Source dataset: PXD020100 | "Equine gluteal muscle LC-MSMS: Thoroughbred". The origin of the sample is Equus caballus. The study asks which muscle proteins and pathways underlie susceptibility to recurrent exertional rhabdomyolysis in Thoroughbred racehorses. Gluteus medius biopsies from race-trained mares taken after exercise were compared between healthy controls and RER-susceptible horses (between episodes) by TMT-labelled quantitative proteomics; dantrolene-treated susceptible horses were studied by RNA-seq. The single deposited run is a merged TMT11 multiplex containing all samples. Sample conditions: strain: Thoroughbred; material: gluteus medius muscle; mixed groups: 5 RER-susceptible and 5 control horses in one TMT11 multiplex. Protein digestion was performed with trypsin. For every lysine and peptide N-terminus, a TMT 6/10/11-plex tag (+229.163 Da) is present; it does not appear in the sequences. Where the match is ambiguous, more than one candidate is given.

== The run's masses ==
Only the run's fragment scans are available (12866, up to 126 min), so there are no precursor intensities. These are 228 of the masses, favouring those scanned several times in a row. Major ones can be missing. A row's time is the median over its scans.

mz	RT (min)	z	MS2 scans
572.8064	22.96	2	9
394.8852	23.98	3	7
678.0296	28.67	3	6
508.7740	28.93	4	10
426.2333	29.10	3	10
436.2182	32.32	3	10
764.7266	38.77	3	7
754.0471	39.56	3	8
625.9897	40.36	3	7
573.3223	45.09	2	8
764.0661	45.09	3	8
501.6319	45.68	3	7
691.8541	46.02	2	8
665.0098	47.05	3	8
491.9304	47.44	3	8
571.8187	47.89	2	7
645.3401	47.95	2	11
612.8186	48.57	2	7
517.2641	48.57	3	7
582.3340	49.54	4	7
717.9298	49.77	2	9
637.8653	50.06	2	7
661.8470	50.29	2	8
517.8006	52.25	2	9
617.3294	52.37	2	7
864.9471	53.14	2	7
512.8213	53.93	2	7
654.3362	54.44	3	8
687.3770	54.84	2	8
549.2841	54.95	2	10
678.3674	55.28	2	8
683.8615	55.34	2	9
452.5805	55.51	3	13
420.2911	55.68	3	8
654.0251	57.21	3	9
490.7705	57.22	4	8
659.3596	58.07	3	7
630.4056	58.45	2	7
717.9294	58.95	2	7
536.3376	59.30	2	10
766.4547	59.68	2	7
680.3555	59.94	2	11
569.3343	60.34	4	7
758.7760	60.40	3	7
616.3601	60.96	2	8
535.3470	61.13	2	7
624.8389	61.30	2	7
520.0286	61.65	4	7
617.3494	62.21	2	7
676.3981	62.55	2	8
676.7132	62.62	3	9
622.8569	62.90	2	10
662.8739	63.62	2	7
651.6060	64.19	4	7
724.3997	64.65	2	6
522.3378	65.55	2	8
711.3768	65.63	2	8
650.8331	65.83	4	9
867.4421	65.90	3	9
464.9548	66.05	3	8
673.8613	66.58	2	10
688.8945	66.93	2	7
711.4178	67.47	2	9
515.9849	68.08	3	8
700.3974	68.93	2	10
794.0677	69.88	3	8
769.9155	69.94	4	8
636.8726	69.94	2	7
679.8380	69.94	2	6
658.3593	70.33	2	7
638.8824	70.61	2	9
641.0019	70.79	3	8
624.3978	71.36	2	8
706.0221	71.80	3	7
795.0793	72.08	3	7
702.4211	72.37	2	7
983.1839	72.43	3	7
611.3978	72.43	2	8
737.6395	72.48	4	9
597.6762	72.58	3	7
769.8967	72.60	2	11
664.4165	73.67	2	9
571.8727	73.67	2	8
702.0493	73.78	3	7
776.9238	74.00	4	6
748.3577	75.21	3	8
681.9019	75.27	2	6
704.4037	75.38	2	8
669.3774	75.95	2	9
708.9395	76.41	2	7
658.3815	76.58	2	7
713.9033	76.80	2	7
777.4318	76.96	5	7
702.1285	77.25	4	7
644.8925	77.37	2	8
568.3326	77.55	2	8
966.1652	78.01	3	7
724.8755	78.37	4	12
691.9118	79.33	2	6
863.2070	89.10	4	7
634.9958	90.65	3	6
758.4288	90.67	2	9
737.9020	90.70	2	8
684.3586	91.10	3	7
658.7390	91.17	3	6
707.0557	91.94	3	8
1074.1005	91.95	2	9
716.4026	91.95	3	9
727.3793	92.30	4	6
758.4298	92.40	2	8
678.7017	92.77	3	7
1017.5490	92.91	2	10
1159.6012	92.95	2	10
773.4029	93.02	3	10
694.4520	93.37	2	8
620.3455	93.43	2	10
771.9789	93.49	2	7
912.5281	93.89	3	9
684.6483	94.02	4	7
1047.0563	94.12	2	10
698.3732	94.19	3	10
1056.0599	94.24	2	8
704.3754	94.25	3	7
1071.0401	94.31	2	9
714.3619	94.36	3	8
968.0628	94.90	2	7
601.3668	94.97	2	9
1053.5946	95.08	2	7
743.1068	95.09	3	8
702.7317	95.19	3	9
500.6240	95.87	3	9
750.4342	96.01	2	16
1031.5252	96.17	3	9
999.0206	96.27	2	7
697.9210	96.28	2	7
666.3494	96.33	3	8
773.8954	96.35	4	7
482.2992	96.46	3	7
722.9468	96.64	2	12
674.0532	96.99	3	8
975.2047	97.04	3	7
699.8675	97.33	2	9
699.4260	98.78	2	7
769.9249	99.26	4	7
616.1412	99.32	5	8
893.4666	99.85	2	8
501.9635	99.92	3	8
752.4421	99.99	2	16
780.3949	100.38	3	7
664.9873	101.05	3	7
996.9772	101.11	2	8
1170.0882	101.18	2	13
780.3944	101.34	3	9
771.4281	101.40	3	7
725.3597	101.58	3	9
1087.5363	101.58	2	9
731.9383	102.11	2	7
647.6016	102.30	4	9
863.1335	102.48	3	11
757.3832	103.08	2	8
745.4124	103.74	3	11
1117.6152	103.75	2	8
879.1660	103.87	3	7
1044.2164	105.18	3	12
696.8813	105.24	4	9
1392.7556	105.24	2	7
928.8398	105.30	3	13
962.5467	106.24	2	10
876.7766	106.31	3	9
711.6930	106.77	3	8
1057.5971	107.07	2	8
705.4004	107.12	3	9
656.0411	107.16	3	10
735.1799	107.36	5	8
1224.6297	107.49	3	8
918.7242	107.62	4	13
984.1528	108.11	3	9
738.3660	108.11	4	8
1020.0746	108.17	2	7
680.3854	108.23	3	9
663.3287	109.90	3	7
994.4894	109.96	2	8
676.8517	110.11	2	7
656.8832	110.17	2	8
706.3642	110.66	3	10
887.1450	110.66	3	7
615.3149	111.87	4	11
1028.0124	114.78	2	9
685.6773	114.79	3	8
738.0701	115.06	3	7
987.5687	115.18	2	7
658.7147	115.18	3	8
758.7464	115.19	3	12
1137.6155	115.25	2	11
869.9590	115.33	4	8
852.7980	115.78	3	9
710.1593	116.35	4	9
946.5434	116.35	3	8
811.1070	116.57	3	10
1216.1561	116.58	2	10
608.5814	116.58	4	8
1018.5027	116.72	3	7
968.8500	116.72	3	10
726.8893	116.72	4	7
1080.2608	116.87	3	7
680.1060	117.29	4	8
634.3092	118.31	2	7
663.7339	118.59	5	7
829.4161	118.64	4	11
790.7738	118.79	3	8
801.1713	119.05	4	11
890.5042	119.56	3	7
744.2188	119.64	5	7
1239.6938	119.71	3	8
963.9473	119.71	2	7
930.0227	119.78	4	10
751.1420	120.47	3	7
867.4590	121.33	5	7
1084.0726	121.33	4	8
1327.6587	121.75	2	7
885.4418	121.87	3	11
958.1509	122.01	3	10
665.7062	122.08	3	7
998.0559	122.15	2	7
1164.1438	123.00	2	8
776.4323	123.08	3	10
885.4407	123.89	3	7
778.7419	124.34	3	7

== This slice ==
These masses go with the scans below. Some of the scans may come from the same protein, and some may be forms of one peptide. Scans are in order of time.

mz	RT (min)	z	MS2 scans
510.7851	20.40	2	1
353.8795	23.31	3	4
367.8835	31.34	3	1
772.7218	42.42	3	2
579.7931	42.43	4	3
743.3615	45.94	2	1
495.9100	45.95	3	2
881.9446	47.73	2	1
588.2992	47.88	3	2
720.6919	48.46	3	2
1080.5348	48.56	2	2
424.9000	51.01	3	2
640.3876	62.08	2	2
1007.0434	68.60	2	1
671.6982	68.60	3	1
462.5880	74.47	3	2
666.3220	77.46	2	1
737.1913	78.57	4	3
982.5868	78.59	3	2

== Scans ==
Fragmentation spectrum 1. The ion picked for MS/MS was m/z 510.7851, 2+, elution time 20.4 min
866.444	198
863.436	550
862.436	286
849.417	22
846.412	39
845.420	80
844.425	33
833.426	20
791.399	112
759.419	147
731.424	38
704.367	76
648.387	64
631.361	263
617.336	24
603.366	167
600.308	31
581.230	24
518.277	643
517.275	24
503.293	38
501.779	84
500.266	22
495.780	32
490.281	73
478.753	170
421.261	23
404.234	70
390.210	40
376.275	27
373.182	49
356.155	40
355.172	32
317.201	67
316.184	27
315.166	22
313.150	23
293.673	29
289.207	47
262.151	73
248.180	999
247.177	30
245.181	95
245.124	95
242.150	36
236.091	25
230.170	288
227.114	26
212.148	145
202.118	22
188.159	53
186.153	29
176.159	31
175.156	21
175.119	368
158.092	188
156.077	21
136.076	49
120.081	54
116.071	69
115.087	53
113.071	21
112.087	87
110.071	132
Assignments: {"immonium R-NH3": 112.087, "y1-NH3": 158.092, "y1": 175.119, "whole tag": 230.170, "y2-NH3": 245.124, "y2": 262.151, "a1": 289.207, "internal-SNL": 315.166, "b1": 317.201, "y3-NH3": 373.182, "y3": 390.210, "b2": 404.234, "a3": 490.281, "b3-H2O": 500.266, "precursor-H2O^2": 501.779, "y4": 503.293, "b3": 518.277, "y5-NH3": 600.308, "a4": 603.366, "y5": 617.336, "b4": 631.361, "y6": 704.367, "a5": 731.424, "b5": 759.419}
Call: SSNLQSR
How sure: secure, 99%
Protein: LIM domain binding 3 (LDB3, F6QY18)

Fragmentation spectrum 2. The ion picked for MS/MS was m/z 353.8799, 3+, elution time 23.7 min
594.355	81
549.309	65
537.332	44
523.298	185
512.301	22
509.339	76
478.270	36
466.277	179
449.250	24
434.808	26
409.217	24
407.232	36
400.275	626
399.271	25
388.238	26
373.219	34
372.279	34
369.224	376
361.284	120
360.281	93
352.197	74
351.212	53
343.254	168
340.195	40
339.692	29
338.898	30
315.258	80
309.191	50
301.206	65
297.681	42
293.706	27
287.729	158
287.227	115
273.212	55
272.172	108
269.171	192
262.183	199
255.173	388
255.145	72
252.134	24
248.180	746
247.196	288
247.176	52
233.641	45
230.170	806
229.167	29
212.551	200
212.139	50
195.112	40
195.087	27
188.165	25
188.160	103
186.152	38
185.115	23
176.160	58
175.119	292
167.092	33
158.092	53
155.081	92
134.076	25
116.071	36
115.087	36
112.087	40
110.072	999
Assignments: {"immonium H": 110.072, "immonium R-NH3": 112.087, "internal-GP": 155.081, "y1-NH3": 158.092, "internal-GH-CO": 167.092, "y1": 175.119, "y3^2": 185.115, "internal-GH": 195.087, "internal-PP": 195.112, "whole tag": 230.170, "y4^2": 233.641, "internal-GPP": 252.134, "y2-NH3": 255.145, "b3^2": 269.171, "y2": 272.172, "b4^2": 297.681, "a1": 315.258, "b1": 343.254, "y3-H2O": 351.212, "y3-NH3": 352.197, "y3": 369.224, "a2": 372.279, "b2": 400.275, "y4-NH3": 449.250, "y4": 466.277, "a3": 509.339, "y5": 523.298, "b3": 537.332, "b4": 594.355}
Call: LGHGPPPR
How sure: secure, 99%
Protein: Histidine-rich glycoprotein (hrg, A0A915VF08)

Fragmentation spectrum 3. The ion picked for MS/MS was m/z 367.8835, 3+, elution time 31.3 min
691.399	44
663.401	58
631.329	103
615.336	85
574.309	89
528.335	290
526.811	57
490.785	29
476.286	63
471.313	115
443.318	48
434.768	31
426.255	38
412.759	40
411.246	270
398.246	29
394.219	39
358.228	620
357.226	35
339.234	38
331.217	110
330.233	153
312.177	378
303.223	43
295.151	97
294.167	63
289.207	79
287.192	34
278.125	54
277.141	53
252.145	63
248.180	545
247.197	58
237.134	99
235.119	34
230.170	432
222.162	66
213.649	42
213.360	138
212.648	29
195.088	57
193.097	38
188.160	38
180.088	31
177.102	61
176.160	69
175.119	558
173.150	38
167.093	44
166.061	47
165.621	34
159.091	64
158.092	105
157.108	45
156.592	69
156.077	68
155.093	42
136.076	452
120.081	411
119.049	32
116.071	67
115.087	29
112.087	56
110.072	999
Assignments: {"immonium H": 110.072, "immonium R-NH3": 112.087, "immonium Y": 136.076, "y2^2": 156.592, "y1-H2O": 157.108, "y1-NH3": 158.092, "y1": 175.119, "whole tag": 230.170, "internal-VH": 237.134, "y2-H2O": 294.167, "y2-NH3": 295.151, "y2": 312.177, "a1": 330.233, "b1": 358.228, "y3-NH3": 394.219, "y3": 411.246, "a2": 443.318, "b2": 471.313, "b3": 528.335, "y4": 574.309, "y5": 631.329, "a4": 663.401, "b4": 691.399}
Call: QIGYVHR
How sure: secure, 99%
Protein: Histidine-rich glycoprotein (hrg, A0A915VF08)

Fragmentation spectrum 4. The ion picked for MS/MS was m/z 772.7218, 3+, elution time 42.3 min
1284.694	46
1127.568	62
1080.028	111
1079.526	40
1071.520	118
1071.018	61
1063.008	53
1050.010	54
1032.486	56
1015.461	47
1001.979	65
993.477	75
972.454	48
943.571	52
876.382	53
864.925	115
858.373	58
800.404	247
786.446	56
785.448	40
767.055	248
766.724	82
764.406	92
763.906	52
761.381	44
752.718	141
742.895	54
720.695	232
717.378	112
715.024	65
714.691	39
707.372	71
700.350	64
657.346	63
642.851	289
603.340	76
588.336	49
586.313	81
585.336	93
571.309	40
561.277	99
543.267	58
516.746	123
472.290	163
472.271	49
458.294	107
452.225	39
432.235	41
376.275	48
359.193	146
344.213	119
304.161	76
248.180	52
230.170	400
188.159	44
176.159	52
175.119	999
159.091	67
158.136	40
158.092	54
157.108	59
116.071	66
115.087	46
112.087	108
Assignments: {"immonium R-NH3": 112.087, "y1-H2O": 157.108, "y1-NH3": 158.092, "immonium W": 159.091, "y1": 175.119, "whole tag": 230.170, "b1": 344.213, "y5^2": 359.193, "y7^2": 452.225, "b2": 472.271, "b4^2": 472.290, "y8^2": 516.746, "internal-EWAR": 543.267, "y4-NH3": 571.309, "b6^2": 585.336, "b3": 586.313, "y4": 588.336, "b7^2": 642.851, "y5-NH3": 700.350, "b8^2": 707.372, "y5": 717.378, "b9^2": 742.895, "precursor-H2O^3": 766.724, "precursor-NH3^3": 767.055, "b10^2": 800.404, "b11^2": 864.925, "b4": 943.571, "b13^2": 993.477, "y8-NH3": 1015.461, "y8": 1032.486, "b7": 1284.694}
Call: NQNKPEDEADEWARR
How sure: secure, 99%
Protein: LIM domain binding 3 (LDB3, F6QY18)

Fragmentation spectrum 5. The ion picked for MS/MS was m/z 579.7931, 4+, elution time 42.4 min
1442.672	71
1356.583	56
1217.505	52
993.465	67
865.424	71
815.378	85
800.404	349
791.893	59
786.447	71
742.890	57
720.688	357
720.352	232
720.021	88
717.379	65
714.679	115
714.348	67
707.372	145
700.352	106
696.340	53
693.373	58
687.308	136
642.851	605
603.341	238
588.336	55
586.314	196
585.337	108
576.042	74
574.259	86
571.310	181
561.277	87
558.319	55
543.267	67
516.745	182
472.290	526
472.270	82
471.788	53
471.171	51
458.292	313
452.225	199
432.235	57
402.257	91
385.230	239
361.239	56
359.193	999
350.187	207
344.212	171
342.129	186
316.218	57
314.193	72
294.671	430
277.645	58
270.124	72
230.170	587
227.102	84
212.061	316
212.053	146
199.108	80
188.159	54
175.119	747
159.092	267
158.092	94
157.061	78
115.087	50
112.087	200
Same neutral mass as scan 4, at another charge and at about the same time. Shared peaks include that scan's b9^2, b10^2, y1, y4, y5, y5^2, y7^2 and y8^2.
Assignments: {"immonium R-NH3": 112.087, "y1-NH3": 158.092, "immonium W": 159.092, "y1": 175.119, "internal-PE-CO": 199.108, "internal-PE": 227.102, "whole tag": 230.170, "y4^2": 294.671, "y2-NH3": 314.193, "a1": 316.218, "internal-PED": 342.129, "b1": 344.212, "y5-H2O^2": 350.187, "y5^2": 359.193, "y3-NH3": 385.230, "y3": 402.257, "y7^2": 452.225, "internal-PEDE": 471.171, "b2": 472.270, "b4^2": 472.290, "y8^2": 516.745, "internal-EWAR": 543.267, "a3": 558.319, "y4-NH3": 571.310, "y9^2": 574.259, "b6^2": 585.337, "b3": 586.314, "y4": 588.336, "b7^2": 642.851, "y11^2": 687.308, "y5-NH3": 700.352, "b8^2": 707.372, "y5": 717.379, "b9^2": 742.890, "b10-NH3^2": 791.893, "b10^2": 800.404, "y6-NH3": 815.378, "y11-NH3": 1356.583}
Call: NQNKPEDEADEWARR
How sure: secure, 99%
Protein: LIM domain binding 3 (LDB3, F6QY18)

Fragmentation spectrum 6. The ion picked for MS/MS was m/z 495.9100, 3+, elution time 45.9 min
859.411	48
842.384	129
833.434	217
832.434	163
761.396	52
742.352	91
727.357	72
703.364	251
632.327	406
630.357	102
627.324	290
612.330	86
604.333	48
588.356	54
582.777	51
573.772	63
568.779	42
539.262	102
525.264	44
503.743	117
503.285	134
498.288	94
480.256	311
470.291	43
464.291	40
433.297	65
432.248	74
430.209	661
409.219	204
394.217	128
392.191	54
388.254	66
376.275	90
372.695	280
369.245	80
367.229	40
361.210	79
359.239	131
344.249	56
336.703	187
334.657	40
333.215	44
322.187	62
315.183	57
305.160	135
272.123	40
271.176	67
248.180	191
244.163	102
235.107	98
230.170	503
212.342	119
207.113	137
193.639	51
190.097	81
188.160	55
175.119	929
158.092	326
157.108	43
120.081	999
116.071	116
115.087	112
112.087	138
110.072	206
Assignments: {"immonium R-NH3": 112.087, "immonium F": 120.081, "y1-H2O": 157.108, "y1-NH3": 158.092, "y1": 175.119, "b1^2": 193.639, "internal-SF-CO": 207.113, "whole tag": 230.170, "internal-SF": 235.107, "y2-NH3": 305.160, "b3^2": 315.183, "y2": 322.187, "b4^2": 372.695, "y3-NH3": 392.191, "y3": 409.219, "b5^2": 430.209, "y4": 480.256, "b2-NH3": 498.288, "b6^2": 503.743, "b7^2": 539.262, "b8-H2O^2": 573.772, "b8^2": 582.777, "b3-NH3": 612.330, "y5": 627.324, "b4-NH3": 727.357, "y6": 742.352, "b5-NH3": 842.384, "b5": 859.411}
Call: RENDDFASFR
How sure: secure, 99%
Protein: Histidine-rich glycoprotein (hrg, A0A915VF08)
Probable second peptide in the scan: MAAEALR (2+, m/z 495.78): y3 359.239, b2 432.248, b3 503.285, y6 630.357, b4 632.327, b5 703.364

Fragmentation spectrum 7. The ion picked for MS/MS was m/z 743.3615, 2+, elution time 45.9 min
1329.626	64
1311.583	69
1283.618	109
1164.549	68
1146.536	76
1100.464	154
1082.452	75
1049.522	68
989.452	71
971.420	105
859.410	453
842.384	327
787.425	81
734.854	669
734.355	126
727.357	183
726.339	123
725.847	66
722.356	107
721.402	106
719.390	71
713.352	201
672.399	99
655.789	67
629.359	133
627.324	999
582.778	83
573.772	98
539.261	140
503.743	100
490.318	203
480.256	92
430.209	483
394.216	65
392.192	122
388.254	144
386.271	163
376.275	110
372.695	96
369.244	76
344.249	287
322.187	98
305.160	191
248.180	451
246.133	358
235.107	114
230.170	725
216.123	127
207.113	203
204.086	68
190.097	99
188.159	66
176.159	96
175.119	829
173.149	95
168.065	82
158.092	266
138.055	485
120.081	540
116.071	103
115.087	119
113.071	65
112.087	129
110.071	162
The same neutral mass as scan 6, in a different charge state and at about the same time. Shared peaks include that scan's b5^2, b6^2, b7^2, b8^2, y1, y2, y4 and y5.
Assignments: {"immonium R-NH3": 112.087, "immonium F": 120.081, "y1-NH3": 158.092, "y1": 175.119, "internal-SF-CO": 207.113, "whole tag": 230.170, "internal-SF": 235.107, "y2-NH3": 305.160, "y2": 322.187, "b1": 386.271, "y3-NH3": 392.192, "b5^2": 430.209, "y4": 480.256, "b6^2": 503.743, "b7^2": 539.261, "b8-H2O^2": 573.772, "b8^2": 582.778, "y5": 627.324, "b3": 629.359, "b4-NH3": 727.357, "precursor-H2O^2": 734.355, "precursor-NH3^2": 734.854, "b5-NH3": 842.384, "b5": 859.410, "y8": 971.420, "b6-NH3": 989.452, "y9-H2O": 1082.452, "y9": 1100.464, "b8-H2O": 1146.536, "b8": 1164.549}
Call: RENDDFASFR
How sure: secure, 99%
Protein: Histidine-rich glycoprotein (hrg, A0A915VF08)

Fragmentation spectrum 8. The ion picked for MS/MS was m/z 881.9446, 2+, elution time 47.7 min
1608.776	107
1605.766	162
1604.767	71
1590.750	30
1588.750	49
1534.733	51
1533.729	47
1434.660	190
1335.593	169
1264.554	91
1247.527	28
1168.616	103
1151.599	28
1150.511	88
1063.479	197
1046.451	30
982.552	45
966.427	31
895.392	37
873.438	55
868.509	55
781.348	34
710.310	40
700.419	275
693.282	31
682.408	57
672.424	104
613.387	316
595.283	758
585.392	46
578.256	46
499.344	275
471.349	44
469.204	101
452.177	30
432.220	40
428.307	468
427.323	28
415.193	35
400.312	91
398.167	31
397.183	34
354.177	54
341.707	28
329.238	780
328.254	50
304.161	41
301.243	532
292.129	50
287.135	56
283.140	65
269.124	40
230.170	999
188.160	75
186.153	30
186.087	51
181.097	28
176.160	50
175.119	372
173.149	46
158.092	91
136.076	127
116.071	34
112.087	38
Assignments: {"immonium R-NH3": 112.087, "immonium Y": 136.076, "y1-NH3": 158.092, "y1": 175.119, "internal-AN": 186.087, "whole tag": 230.170, "internal-PAN": 283.140, "y2-NH3": 287.135, "internal-YQ": 292.129, "a1": 301.243, "y2": 304.161, "b1": 329.238, "internal-PANA": 354.177, "a2": 400.312, "y3-NH3": 415.193, "b2": 428.307, "y3": 432.220, "internal-PANAD": 469.204, "a3": 471.349, "b3": 499.344, "y4-NH3": 578.256, "a4": 585.392, "y4": 595.283, "b4": 613.387, "a5": 672.424, "b5-H2O": 682.408, "y5-NH3": 693.282, "b5": 700.419, "y5": 710.310, "y6": 781.348, "b7": 868.509, "precursor-NH3^2": 873.438, "y7": 895.392, "y8": 966.427, "b8": 982.552, "y9-NH3": 1046.451, "y9": 1063.479, "y10": 1150.511, "b10-NH3": 1151.599, "b10": 1168.616, "y11-NH3": 1247.527, "y11": 1264.554, "y12": 1335.593, "y13": 1434.660}
Call: VVANSPANADYQER
How sure: secure, 99%
Protein: LIM domain binding 3 (LDB3, F6QY18)

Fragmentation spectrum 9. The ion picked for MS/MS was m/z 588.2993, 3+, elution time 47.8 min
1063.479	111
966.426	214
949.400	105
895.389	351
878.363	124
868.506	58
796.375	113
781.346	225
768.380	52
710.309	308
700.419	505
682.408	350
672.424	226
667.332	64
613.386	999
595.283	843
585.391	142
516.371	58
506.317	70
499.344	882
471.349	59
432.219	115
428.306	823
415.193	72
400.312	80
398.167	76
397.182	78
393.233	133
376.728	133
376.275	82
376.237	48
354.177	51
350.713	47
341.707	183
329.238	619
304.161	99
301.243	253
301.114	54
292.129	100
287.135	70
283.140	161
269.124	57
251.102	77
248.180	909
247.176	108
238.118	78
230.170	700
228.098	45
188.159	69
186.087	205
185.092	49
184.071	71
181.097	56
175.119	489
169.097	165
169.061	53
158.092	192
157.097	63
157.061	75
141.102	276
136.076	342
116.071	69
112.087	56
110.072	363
Same neutral mass as scan 8, in a different charge state and at about the same time. The peaks in common include that scan's y2, y3, y4, y5, y6, y7, y8 and y9.
Assignments: {"immonium R-NH3": 112.087, "immonium Y": 136.076, "internal-PA-CO": 141.102, "internal-SP-CO": 157.097, "y1-NH3": 158.092, "internal-PA": 169.097, "y1": 175.119, "internal-SP": 185.092, "internal-AN": 186.087, "whole tag": 230.170, "internal-PAN": 283.140, "y2-NH3": 287.135, "internal-YQ": 292.129, "internal-NAD": 301.114, "a1": 301.243, "y2": 304.161, "b1": 329.238, "internal-PANA": 354.177, "a2": 400.312, "y3-NH3": 415.193, "b2": 428.306, "y3": 432.219, "a3": 471.349, "b3": 499.344, "a4": 585.391, "y4": 595.283, "b4": 613.386, "a5": 672.424, "b5-H2O": 682.408, "b5": 700.419, "y5": 710.309, "y6": 781.346, "b7": 868.506, "y7-NH3": 878.363, "y7": 895.389, "y8-NH3": 949.400, "y8": 966.426, "y9": 1063.479}
Call: VVANSPANADYQER
How sure: secure, 99%
Protein: LIM domain binding 3 (LDB3, F6QY18)

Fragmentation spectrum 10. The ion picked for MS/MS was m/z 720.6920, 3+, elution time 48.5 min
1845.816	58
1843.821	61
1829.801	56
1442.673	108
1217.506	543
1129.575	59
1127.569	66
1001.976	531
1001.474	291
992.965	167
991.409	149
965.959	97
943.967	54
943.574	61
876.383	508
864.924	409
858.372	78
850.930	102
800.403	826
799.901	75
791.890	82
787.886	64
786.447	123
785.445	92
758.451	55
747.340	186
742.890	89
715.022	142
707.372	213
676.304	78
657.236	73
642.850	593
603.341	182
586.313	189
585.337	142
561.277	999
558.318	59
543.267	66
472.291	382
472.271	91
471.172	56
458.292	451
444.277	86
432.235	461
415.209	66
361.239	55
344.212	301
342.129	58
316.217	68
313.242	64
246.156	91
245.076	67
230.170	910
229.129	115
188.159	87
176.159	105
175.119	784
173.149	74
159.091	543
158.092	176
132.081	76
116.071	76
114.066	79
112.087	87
Against scan 5, the neutral mass is about 156.09 Da lighter. Recurring here: scan 5's b3, b4^2, b6^2, b7^2, b8^2, b9^2, b10^2 and y1. Shifted by that mass: that scan's y5 to 561.277 (y4 here).
Assignments: {"immonium R-NH3": 112.087, "y1-NH3": 158.092, "immonium W": 159.091, "y1": 175.119, "y2-NH3": 229.129, "whole tag": 230.170, "internal-ED": 245.076, "y2": 246.156, "a1": 316.217, "internal-PED": 342.129, "b1": 344.212, "y3-NH3": 415.209, "y3": 432.235, "a2": 444.277, "internal-PEDE": 471.172, "b2": 472.271, "b4^2": 472.291, "y4-H2O": 543.267, "a3": 558.318, "y4": 561.277, "b6^2": 585.337, "b3": 586.313, "b7^2": 642.850, "internal-PEDEAD": 657.236, "y5": 676.304, "b8^2": 707.372, "precursor-NH3^3": 715.022, "b9^2": 742.890, "y6": 747.340, "y11^2": 787.886, "b10-NH3^2": 791.890, "b10^2": 800.403, "y7-H2O": 858.372, "b11^2": 864.924, "y7": 876.383, "b4": 943.574, "y8": 991.409, "y10": 1217.506}
Call: NQNKPEDEADEWAR
How sure: secure, 99%
Protein: LIM domain binding 3 (LDB3, F6QY18)

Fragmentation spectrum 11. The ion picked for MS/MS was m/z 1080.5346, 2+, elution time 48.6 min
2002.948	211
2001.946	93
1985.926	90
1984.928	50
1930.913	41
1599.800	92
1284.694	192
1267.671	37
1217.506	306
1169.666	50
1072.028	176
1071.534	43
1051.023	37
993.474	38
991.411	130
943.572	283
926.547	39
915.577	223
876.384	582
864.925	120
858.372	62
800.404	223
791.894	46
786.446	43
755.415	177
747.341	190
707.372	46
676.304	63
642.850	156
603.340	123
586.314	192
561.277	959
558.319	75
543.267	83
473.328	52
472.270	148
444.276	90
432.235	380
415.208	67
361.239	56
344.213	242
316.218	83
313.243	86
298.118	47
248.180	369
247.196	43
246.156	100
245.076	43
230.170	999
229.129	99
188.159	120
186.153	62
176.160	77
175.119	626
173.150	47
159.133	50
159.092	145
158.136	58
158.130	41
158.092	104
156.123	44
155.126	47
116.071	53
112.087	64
The same neutral mass as scan 10, in a different charge state and at about the same time. Recurring here: scan 10's y2, y3, y4, y5, y6, y7, y8 and y10.
Assignments: {"immonium R-NH3": 112.087, "y1-NH3": 158.092, "immonium W": 159.092, "y1": 175.119, "y2-NH3": 229.129, "whole tag": 230.170, "internal-ED": 245.076, "y2": 246.156, "a1": 316.218, "b1": 344.213, "y3-NH3": 415.208, "y3": 432.235, "a2": 444.276, "b2": 472.270, "y4-H2O": 543.267, "a3": 558.319, "y4": 561.277, "b3": 586.314, "b7^2": 642.850, "y5": 676.304, "b8^2": 707.372, "y6": 747.341, "b10-NH3^2": 791.894, "b10^2": 800.404, "y7-H2O": 858.372, "b11^2": 864.925, "y7": 876.384, "a4": 915.577, "b4-NH3": 926.547, "b4": 943.572, "y8": 991.411, "b13^2": 993.474, "precursor-H2O^2": 1071.534, "precursor-NH3^2": 1072.028, "b6": 1169.666, "y10": 1217.506, "b7-NH3": 1267.671, "b7": 1284.694, "b10": 1599.800}
Call: NQNKPEDEADEWAR
How sure: secure, 99%
Protein: LIM domain binding 3 (LDB3, F6QY18)

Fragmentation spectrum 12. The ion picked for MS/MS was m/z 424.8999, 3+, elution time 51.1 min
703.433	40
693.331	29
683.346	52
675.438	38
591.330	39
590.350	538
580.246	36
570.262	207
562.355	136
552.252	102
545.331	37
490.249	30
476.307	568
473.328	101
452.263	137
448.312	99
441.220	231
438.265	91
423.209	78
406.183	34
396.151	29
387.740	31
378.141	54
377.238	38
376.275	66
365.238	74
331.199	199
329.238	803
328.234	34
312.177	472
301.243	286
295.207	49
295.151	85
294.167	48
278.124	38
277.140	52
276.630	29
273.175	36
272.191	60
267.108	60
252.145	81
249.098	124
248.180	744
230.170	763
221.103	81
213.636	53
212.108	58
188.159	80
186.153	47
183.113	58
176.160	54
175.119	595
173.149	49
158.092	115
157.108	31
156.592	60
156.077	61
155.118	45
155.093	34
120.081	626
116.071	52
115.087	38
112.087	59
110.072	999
Assignments: {"immonium H": 110.072, "immonium R-NH3": 112.087, "immonium F": 120.081, "y2^2": 156.592, "y1-H2O": 157.108, "y1-NH3": 158.092, "y1": 175.119, "y3-H2O^2": 212.108, "whole tag": 230.170, "internal-EH-H2O": 249.098, "internal-EH": 267.108, "y4-H2O^2": 276.630, "y2-H2O": 294.167, "y2-NH3": 295.151, "a1": 301.243, "y2": 312.177, "b1": 329.238, "internal-EEH-H2O": 378.141, "internal-EEH": 396.151, "y3-H2O": 423.209, "y3": 441.220, "a2": 448.312, "b2": 476.307, "y4-H2O": 552.252, "a3": 562.355, "y4": 570.262, "b3": 590.350, "a4": 675.438, "y5": 683.346, "b4": 703.433}
Call: VFNLEEHR
How sure: secure, 99%
Protein: Histidine-rich glycoprotein (hrg, A0A915VF08)

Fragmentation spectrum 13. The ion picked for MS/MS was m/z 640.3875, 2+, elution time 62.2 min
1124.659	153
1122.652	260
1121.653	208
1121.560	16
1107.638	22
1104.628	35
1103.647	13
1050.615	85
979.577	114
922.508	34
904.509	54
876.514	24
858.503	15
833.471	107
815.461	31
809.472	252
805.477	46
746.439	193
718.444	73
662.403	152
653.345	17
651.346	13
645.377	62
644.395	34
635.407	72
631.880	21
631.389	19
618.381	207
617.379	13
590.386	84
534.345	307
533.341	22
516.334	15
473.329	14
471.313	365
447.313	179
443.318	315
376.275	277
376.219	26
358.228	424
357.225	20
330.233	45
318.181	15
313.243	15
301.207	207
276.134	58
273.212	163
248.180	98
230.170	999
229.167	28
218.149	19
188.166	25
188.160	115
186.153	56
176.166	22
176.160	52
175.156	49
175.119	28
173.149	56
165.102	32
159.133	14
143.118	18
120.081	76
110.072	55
Assignments: {"whole tag": 230.170, "y1": 376.275, "y2": 447.313, "y3-H2O": 516.334, "y3": 534.345, "y4-H2O": 617.379, "precursor-NH3^2": 631.880, "b4": 645.377}
Call: SSLQTSAK
How sure: favoured, 75%
Alternative assignments: something unlisted, outside chance, 25%
Protein: Tripartite motif-containing protein 66 (TRIM66, F6XIG9), if the peptide is right

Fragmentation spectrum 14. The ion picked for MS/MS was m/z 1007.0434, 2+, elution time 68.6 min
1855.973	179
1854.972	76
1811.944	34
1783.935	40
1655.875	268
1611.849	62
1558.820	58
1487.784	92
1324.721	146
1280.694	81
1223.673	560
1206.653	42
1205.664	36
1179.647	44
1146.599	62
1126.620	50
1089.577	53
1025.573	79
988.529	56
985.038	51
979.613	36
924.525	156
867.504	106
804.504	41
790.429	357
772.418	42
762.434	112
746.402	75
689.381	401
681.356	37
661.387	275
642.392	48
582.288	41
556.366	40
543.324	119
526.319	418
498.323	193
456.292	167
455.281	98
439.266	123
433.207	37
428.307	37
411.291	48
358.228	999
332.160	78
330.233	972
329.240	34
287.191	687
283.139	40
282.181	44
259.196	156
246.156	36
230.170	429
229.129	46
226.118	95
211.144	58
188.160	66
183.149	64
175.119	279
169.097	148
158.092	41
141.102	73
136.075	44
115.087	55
Assignments: {"immonium Y": 136.075, "internal-AP-CO": 141.102, "y1-NH3": 158.092, "internal-AP": 169.097, "y1": 175.119, "internal-PL-CO": 183.149, "internal-PL": 211.144, "internal-PQ": 226.118, "y2-NH3": 229.129, "whole tag": 230.170, "y2": 246.156, "a1": 259.196, "internal-PLA": 282.181, "internal-GPQ": 283.139, "b1": 287.191, "a2": 330.233, "internal-PAY": 332.160, "b2": 358.228, "internal-PAYT": 433.207, "y4-NH3": 439.266, "b3": 455.281, "y4": 456.292, "a4": 498.323, "b4": 526.319, "y5": 543.324, "internal-PTTGPQ": 582.288, "y6": 642.392, "a5": 661.387, "b5": 689.381, "a6": 762.434, "b6-H2O": 772.418, "b6": 790.429, "y8": 867.504, "y9": 924.525, "b8": 988.529, "y10": 1025.573, "b9": 1089.577, "y11": 1126.620, "b10": 1146.599, "y12-H2O": 1205.664, "y12-NH3": 1206.653, "y12": 1223.673, "y13": 1324.721, "y14": 1487.784, "y15": 1558.820, "y16": 1655.875}
Call: GAPAYTPTTGPQVSPLAR
How sure: secure, 99%
Protein: LIM domain binding 3 (LDB3, F6QY18)

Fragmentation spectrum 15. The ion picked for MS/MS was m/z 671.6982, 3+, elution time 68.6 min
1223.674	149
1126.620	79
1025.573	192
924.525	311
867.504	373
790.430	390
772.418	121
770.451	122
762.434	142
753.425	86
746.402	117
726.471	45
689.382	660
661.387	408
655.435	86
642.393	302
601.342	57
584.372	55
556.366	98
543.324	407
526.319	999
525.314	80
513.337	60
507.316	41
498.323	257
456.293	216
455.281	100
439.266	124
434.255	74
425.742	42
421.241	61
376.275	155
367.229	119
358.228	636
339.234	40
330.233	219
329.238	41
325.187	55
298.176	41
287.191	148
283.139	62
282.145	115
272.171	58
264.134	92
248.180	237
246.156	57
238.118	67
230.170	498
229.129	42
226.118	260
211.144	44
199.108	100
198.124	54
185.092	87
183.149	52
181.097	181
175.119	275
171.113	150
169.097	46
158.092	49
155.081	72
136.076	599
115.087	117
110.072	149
Same neutral mass as scan 14, at another charge and at about the same time. The peaks in common include scan 14's y4, y5, y6, y8, y9, y10, y11 and y12.
Assignments: {"immonium Y": 136.076, "internal-GP": 155.081, "y1-NH3": 158.092, "internal-AP": 169.097, "internal-TP-CO": 171.113, "y1": 175.119, "internal-TP-H2O": 181.097, "internal-PL-CO": 183.149, "internal-SP": 185.092, "internal-PQ-CO": 198.124, "internal-TP": 199.108, "internal-PL": 211.144, "internal-PQ": 226.118, "y2-NH3": 229.129, "whole tag": 230.170, "y2": 246.156, "internal-GPQ": 283.139, "b1": 287.191, "internal-SPL": 298.176, "internal-PQV": 325.187, "a2": 330.233, "b2": 358.228, "y8-NH3^2": 425.742, "y8^2": 434.255, "y4-NH3": 439.266, "b3": 455.281, "y4": 456.293, "a4": 498.323, "y5-H2O": 525.314, "b4": 526.319, "y5": 543.324, "y6": 642.393, "a5": 661.387, "b5": 689.382, "y7-NH3": 753.425, "a6": 762.434, "y7": 770.451, "b6-H2O": 772.418, "b6": 790.430, "y8": 867.504, "y9": 924.525, "y10": 1025.573, "y11": 1126.620, "y12": 1223.674}
Call: GAPAYTPTTGPQVSPLAR
How sure: secure, 99%
Protein: LIM domain binding 3 (LDB3, F6QY18)

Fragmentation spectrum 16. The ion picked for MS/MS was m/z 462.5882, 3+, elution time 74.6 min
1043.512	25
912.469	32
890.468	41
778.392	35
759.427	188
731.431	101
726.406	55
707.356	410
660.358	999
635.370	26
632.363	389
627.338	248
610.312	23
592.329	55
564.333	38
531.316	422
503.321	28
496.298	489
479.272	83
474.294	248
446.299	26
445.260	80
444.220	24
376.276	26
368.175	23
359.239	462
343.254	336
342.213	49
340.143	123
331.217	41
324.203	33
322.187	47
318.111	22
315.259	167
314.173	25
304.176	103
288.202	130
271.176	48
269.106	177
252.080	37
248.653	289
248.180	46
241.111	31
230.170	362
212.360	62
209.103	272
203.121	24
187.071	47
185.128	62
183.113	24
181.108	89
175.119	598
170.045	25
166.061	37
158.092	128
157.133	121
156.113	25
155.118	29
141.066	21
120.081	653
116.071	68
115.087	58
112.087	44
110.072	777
Assignments: {"immonium H": 110.072, "immonium R-NH3": 112.087, "internal-AL-CO": 157.133, "y1-NH3": 158.092, "y1": 175.119, "internal-HA-CO": 181.108, "internal-AL": 185.128, "internal-GE": 187.071, "internal-HA": 209.103, "whole tag": 230.170, "internal-MH-CO": 241.111, "y4^2": 248.653, "internal-MH": 269.106, "y2-NH3": 271.176, "y2": 288.202, "y5^2": 314.173, "a1": 315.259, "internal-MGE": 318.111, "internal-HAL": 322.187, "internal-MHA": 340.143, "y3-NH3": 342.213, "b1": 343.254, "y3": 359.239, "internal-VMH": 368.175, "a2": 446.299, "b2": 474.294, "y4-NH3": 479.272, "y4": 496.298, "a3": 503.321, "b3": 531.316, "y5-NH3": 610.312, "y5": 627.338, "a4": 632.363, "b4": 660.358, "y6": 726.406, "a5": 731.431, "b5": 759.427, "b6": 890.468, "y8": 912.469, "y9": 1043.512}
Call: IMGEVMHALR
How sure: secure, 99%
Protein: LIM domain binding 3 (LDB3, F6QY18)

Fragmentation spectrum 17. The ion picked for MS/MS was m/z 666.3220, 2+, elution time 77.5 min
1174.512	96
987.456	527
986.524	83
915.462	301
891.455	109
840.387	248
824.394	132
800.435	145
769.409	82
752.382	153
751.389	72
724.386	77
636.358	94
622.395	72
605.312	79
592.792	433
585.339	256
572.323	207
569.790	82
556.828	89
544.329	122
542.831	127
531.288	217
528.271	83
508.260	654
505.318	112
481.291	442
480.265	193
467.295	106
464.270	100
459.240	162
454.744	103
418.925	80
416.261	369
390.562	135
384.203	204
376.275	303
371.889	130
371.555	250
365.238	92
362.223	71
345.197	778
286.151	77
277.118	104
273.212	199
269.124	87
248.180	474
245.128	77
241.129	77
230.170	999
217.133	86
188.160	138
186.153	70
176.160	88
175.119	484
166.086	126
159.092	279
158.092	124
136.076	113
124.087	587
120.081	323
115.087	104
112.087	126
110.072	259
Assignments: {"immonium R-NH3": 112.087, "immonium F": 120.081, "immonium Y": 136.076, "y1": 166.086, "whole tag": 230.170, "y2-H2O": 277.118, "b1": 345.197, "b5^2": 454.744, "a2": 480.265, "b2": 508.260, "b3": 605.312, "a4": 724.386, "b4": 752.382, "y6": 824.394, "b5-NH3": 891.455, "y7": 987.456}
Call: DYPFREEF
How sure: secure, 99%
Protein: Aldo-keto reductase family 1 member B1 (AKR1B1, F7DMQ3)

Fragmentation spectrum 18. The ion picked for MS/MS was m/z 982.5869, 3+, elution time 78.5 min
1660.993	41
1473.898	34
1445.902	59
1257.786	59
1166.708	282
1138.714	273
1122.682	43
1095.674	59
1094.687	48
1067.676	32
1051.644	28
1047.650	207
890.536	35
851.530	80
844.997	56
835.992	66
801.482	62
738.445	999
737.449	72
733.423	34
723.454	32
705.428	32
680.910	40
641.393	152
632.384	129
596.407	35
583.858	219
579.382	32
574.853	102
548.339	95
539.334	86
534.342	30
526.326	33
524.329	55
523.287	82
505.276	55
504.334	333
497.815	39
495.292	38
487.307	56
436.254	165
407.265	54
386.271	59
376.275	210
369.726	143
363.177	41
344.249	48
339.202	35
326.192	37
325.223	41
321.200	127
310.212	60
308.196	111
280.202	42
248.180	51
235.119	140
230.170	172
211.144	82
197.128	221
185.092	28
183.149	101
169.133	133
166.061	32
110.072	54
Assignments: {"immonium H": 110.072, "internal-PV-CO": 169.133, "internal-PI-CO": 183.149, "internal-SP": 185.092, "internal-PV": 197.128, "internal-PI": 211.144, "whole tag": 230.170, "internal-PH": 235.119, "internal-PIP": 308.196, "internal-LPV": 310.212, "y3^2": 321.200, "internal-PIQ": 339.202, "internal-PHQ": 363.177, "y4^2": 369.726, "y1": 376.275, "b1": 386.271, "internal-PLPV": 407.265, "internal-PPIQ": 436.254, "y2-NH3": 487.307, "b7^2": 497.815, "y2": 504.334, "internal-PPIQS": 523.287, "y7^2": 524.329, "b8-H2O^2": 539.334, "b8^2": 548.339, "b9-H2O^2": 574.853, "b3-NH3": 579.382, "b9^2": 583.858, "b3": 596.407, "b10^2": 632.384, "y3": 641.393, "b11^2": 680.910, "b12^2": 737.449, "y4": 738.445, "b13^2": 801.482, "b14-H2O^2": 835.992, "b14^2": 844.997, "y5": 851.530, "y14^2": 890.536, "y7": 1047.650, "a8": 1067.676, "b8": 1095.674, "a9": 1138.714, "b9": 1166.708, "y9": 1257.786, "a12": 1445.902, "b12": 1473.898}
Call: RPIPISTTAPPIQSPLPVIPHQK
How sure: secure, 99%
Protein: LIM domain binding 3 (LDB3, F6QY18)

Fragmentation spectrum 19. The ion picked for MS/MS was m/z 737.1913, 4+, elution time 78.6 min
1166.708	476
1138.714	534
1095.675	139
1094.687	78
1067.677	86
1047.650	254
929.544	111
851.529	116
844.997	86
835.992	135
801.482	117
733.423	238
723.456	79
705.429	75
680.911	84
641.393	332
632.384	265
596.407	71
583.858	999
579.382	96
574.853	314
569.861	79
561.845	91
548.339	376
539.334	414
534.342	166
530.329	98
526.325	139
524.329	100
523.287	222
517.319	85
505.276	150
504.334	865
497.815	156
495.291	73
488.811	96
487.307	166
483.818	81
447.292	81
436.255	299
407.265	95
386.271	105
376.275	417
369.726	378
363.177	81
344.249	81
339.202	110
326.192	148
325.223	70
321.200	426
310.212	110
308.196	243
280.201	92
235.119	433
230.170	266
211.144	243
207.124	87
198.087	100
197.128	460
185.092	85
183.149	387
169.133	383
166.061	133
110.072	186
The same neutral mass as scan 18, at another charge and at about the same time. Shared peaks include scan 18's y1, y2, y3, y3^2, y4^2, y5, y7 and y7^2.
Assignments: {"immonium H": 110.072, "internal-PV-CO": 169.133, "internal-PI-CO": 183.149, "internal-SP": 185.092, "internal-PV": 197.128, "internal-PH-CO": 207.124, "internal-PI": 211.144, "whole tag": 230.170, "internal-PH": 235.119, "internal-PIP": 308.196, "internal-LPV": 310.212, "y3^2": 321.200, "internal-PIQ": 339.202, "internal-PHQ": 363.177, "y4^2": 369.726, "y1": 376.275, "b1": 386.271, "internal-PLPV": 407.265, "internal-PPIQ": 436.255, "b6^2": 447.292, "y2-NH3": 487.307, "b7-H2O^2": 488.811, "b7^2": 497.815, "y2": 504.334, "internal-PPIQS": 523.287, "y7^2": 524.329, "b8-H2O^2": 539.334, "b8^2": 548.339, "b9-H2O^2": 574.853, "b3-NH3": 579.382, "b9^2": 583.858, "b3": 596.407, "b10^2": 632.384, "y3": 641.393, "b11^2": 680.911, "b13^2": 801.482, "b14-H2O^2": 835.992, "b14^2": 844.997, "y5": 851.529, "y7": 1047.650, "a8": 1067.677, "b8": 1095.675, "a9": 1138.714, "b9": 1166.708}
Call: RPIPISTTAPPIQSPLPVIPHQK
How sure: secure, 99%
Protein: LIM domain binding 3 (LDB3, F6QY18)

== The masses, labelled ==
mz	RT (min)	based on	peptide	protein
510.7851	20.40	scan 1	SSNLQSR	LDB3
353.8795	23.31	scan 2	LGHGPPPR	hrg
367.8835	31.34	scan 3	QIGYVHR	hrg
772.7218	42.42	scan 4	NQNKPEDEADEWARR	LDB3
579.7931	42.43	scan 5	NQNKPEDEADEWARR	LDB3
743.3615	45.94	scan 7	RENDDFASFR	hrg
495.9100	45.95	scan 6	RENDDFASFR	hrg
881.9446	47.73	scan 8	VVANSPANADYQER	LDB3
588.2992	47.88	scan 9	VVANSPANADYQER	LDB3
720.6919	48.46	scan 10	NQNKPEDEADEWAR	LDB3
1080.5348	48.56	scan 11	NQNKPEDEADEWAR	LDB3
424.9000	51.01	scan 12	VFNLEEHR	hrg
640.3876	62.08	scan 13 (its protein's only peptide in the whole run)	SSLQTSAK (uncertain)	TRIM66, if the peptide is right (rests on one peptide)
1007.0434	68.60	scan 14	GAPAYTPTTGPQVSPLAR	LDB3
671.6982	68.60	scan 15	GAPAYTPTTGPQVSPLAR	LDB3
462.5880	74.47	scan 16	IMGEVMHALR	LDB3
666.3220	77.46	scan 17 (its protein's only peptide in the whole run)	DYPFREEF	AKR1B1 (rests on one peptide)
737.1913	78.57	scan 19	RPIPISTTAPPIQSPLPVIPHQK	LDB3
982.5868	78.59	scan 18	RPIPISTTAPPIQSPLPVIPHQK	LDB3

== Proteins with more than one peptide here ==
- Scans 1, 4, 5, 8, 9, 10, 11, 14, 15, 16, 18 and 19: 7 peptides of LIM domain binding 3 (LDB3, F6QY18). These scans cover residues 85-121, 210-231, 403-420 and 504-513 of its 614 residues.
- Scans 2, 3, 6, 7 and 12: 4 peptides of Histidine-rich glycoprotein (hrg, A0A915VF08). These scans cover residues 170-179, 246-253, 413-420 and 438-444 of its 509 residues.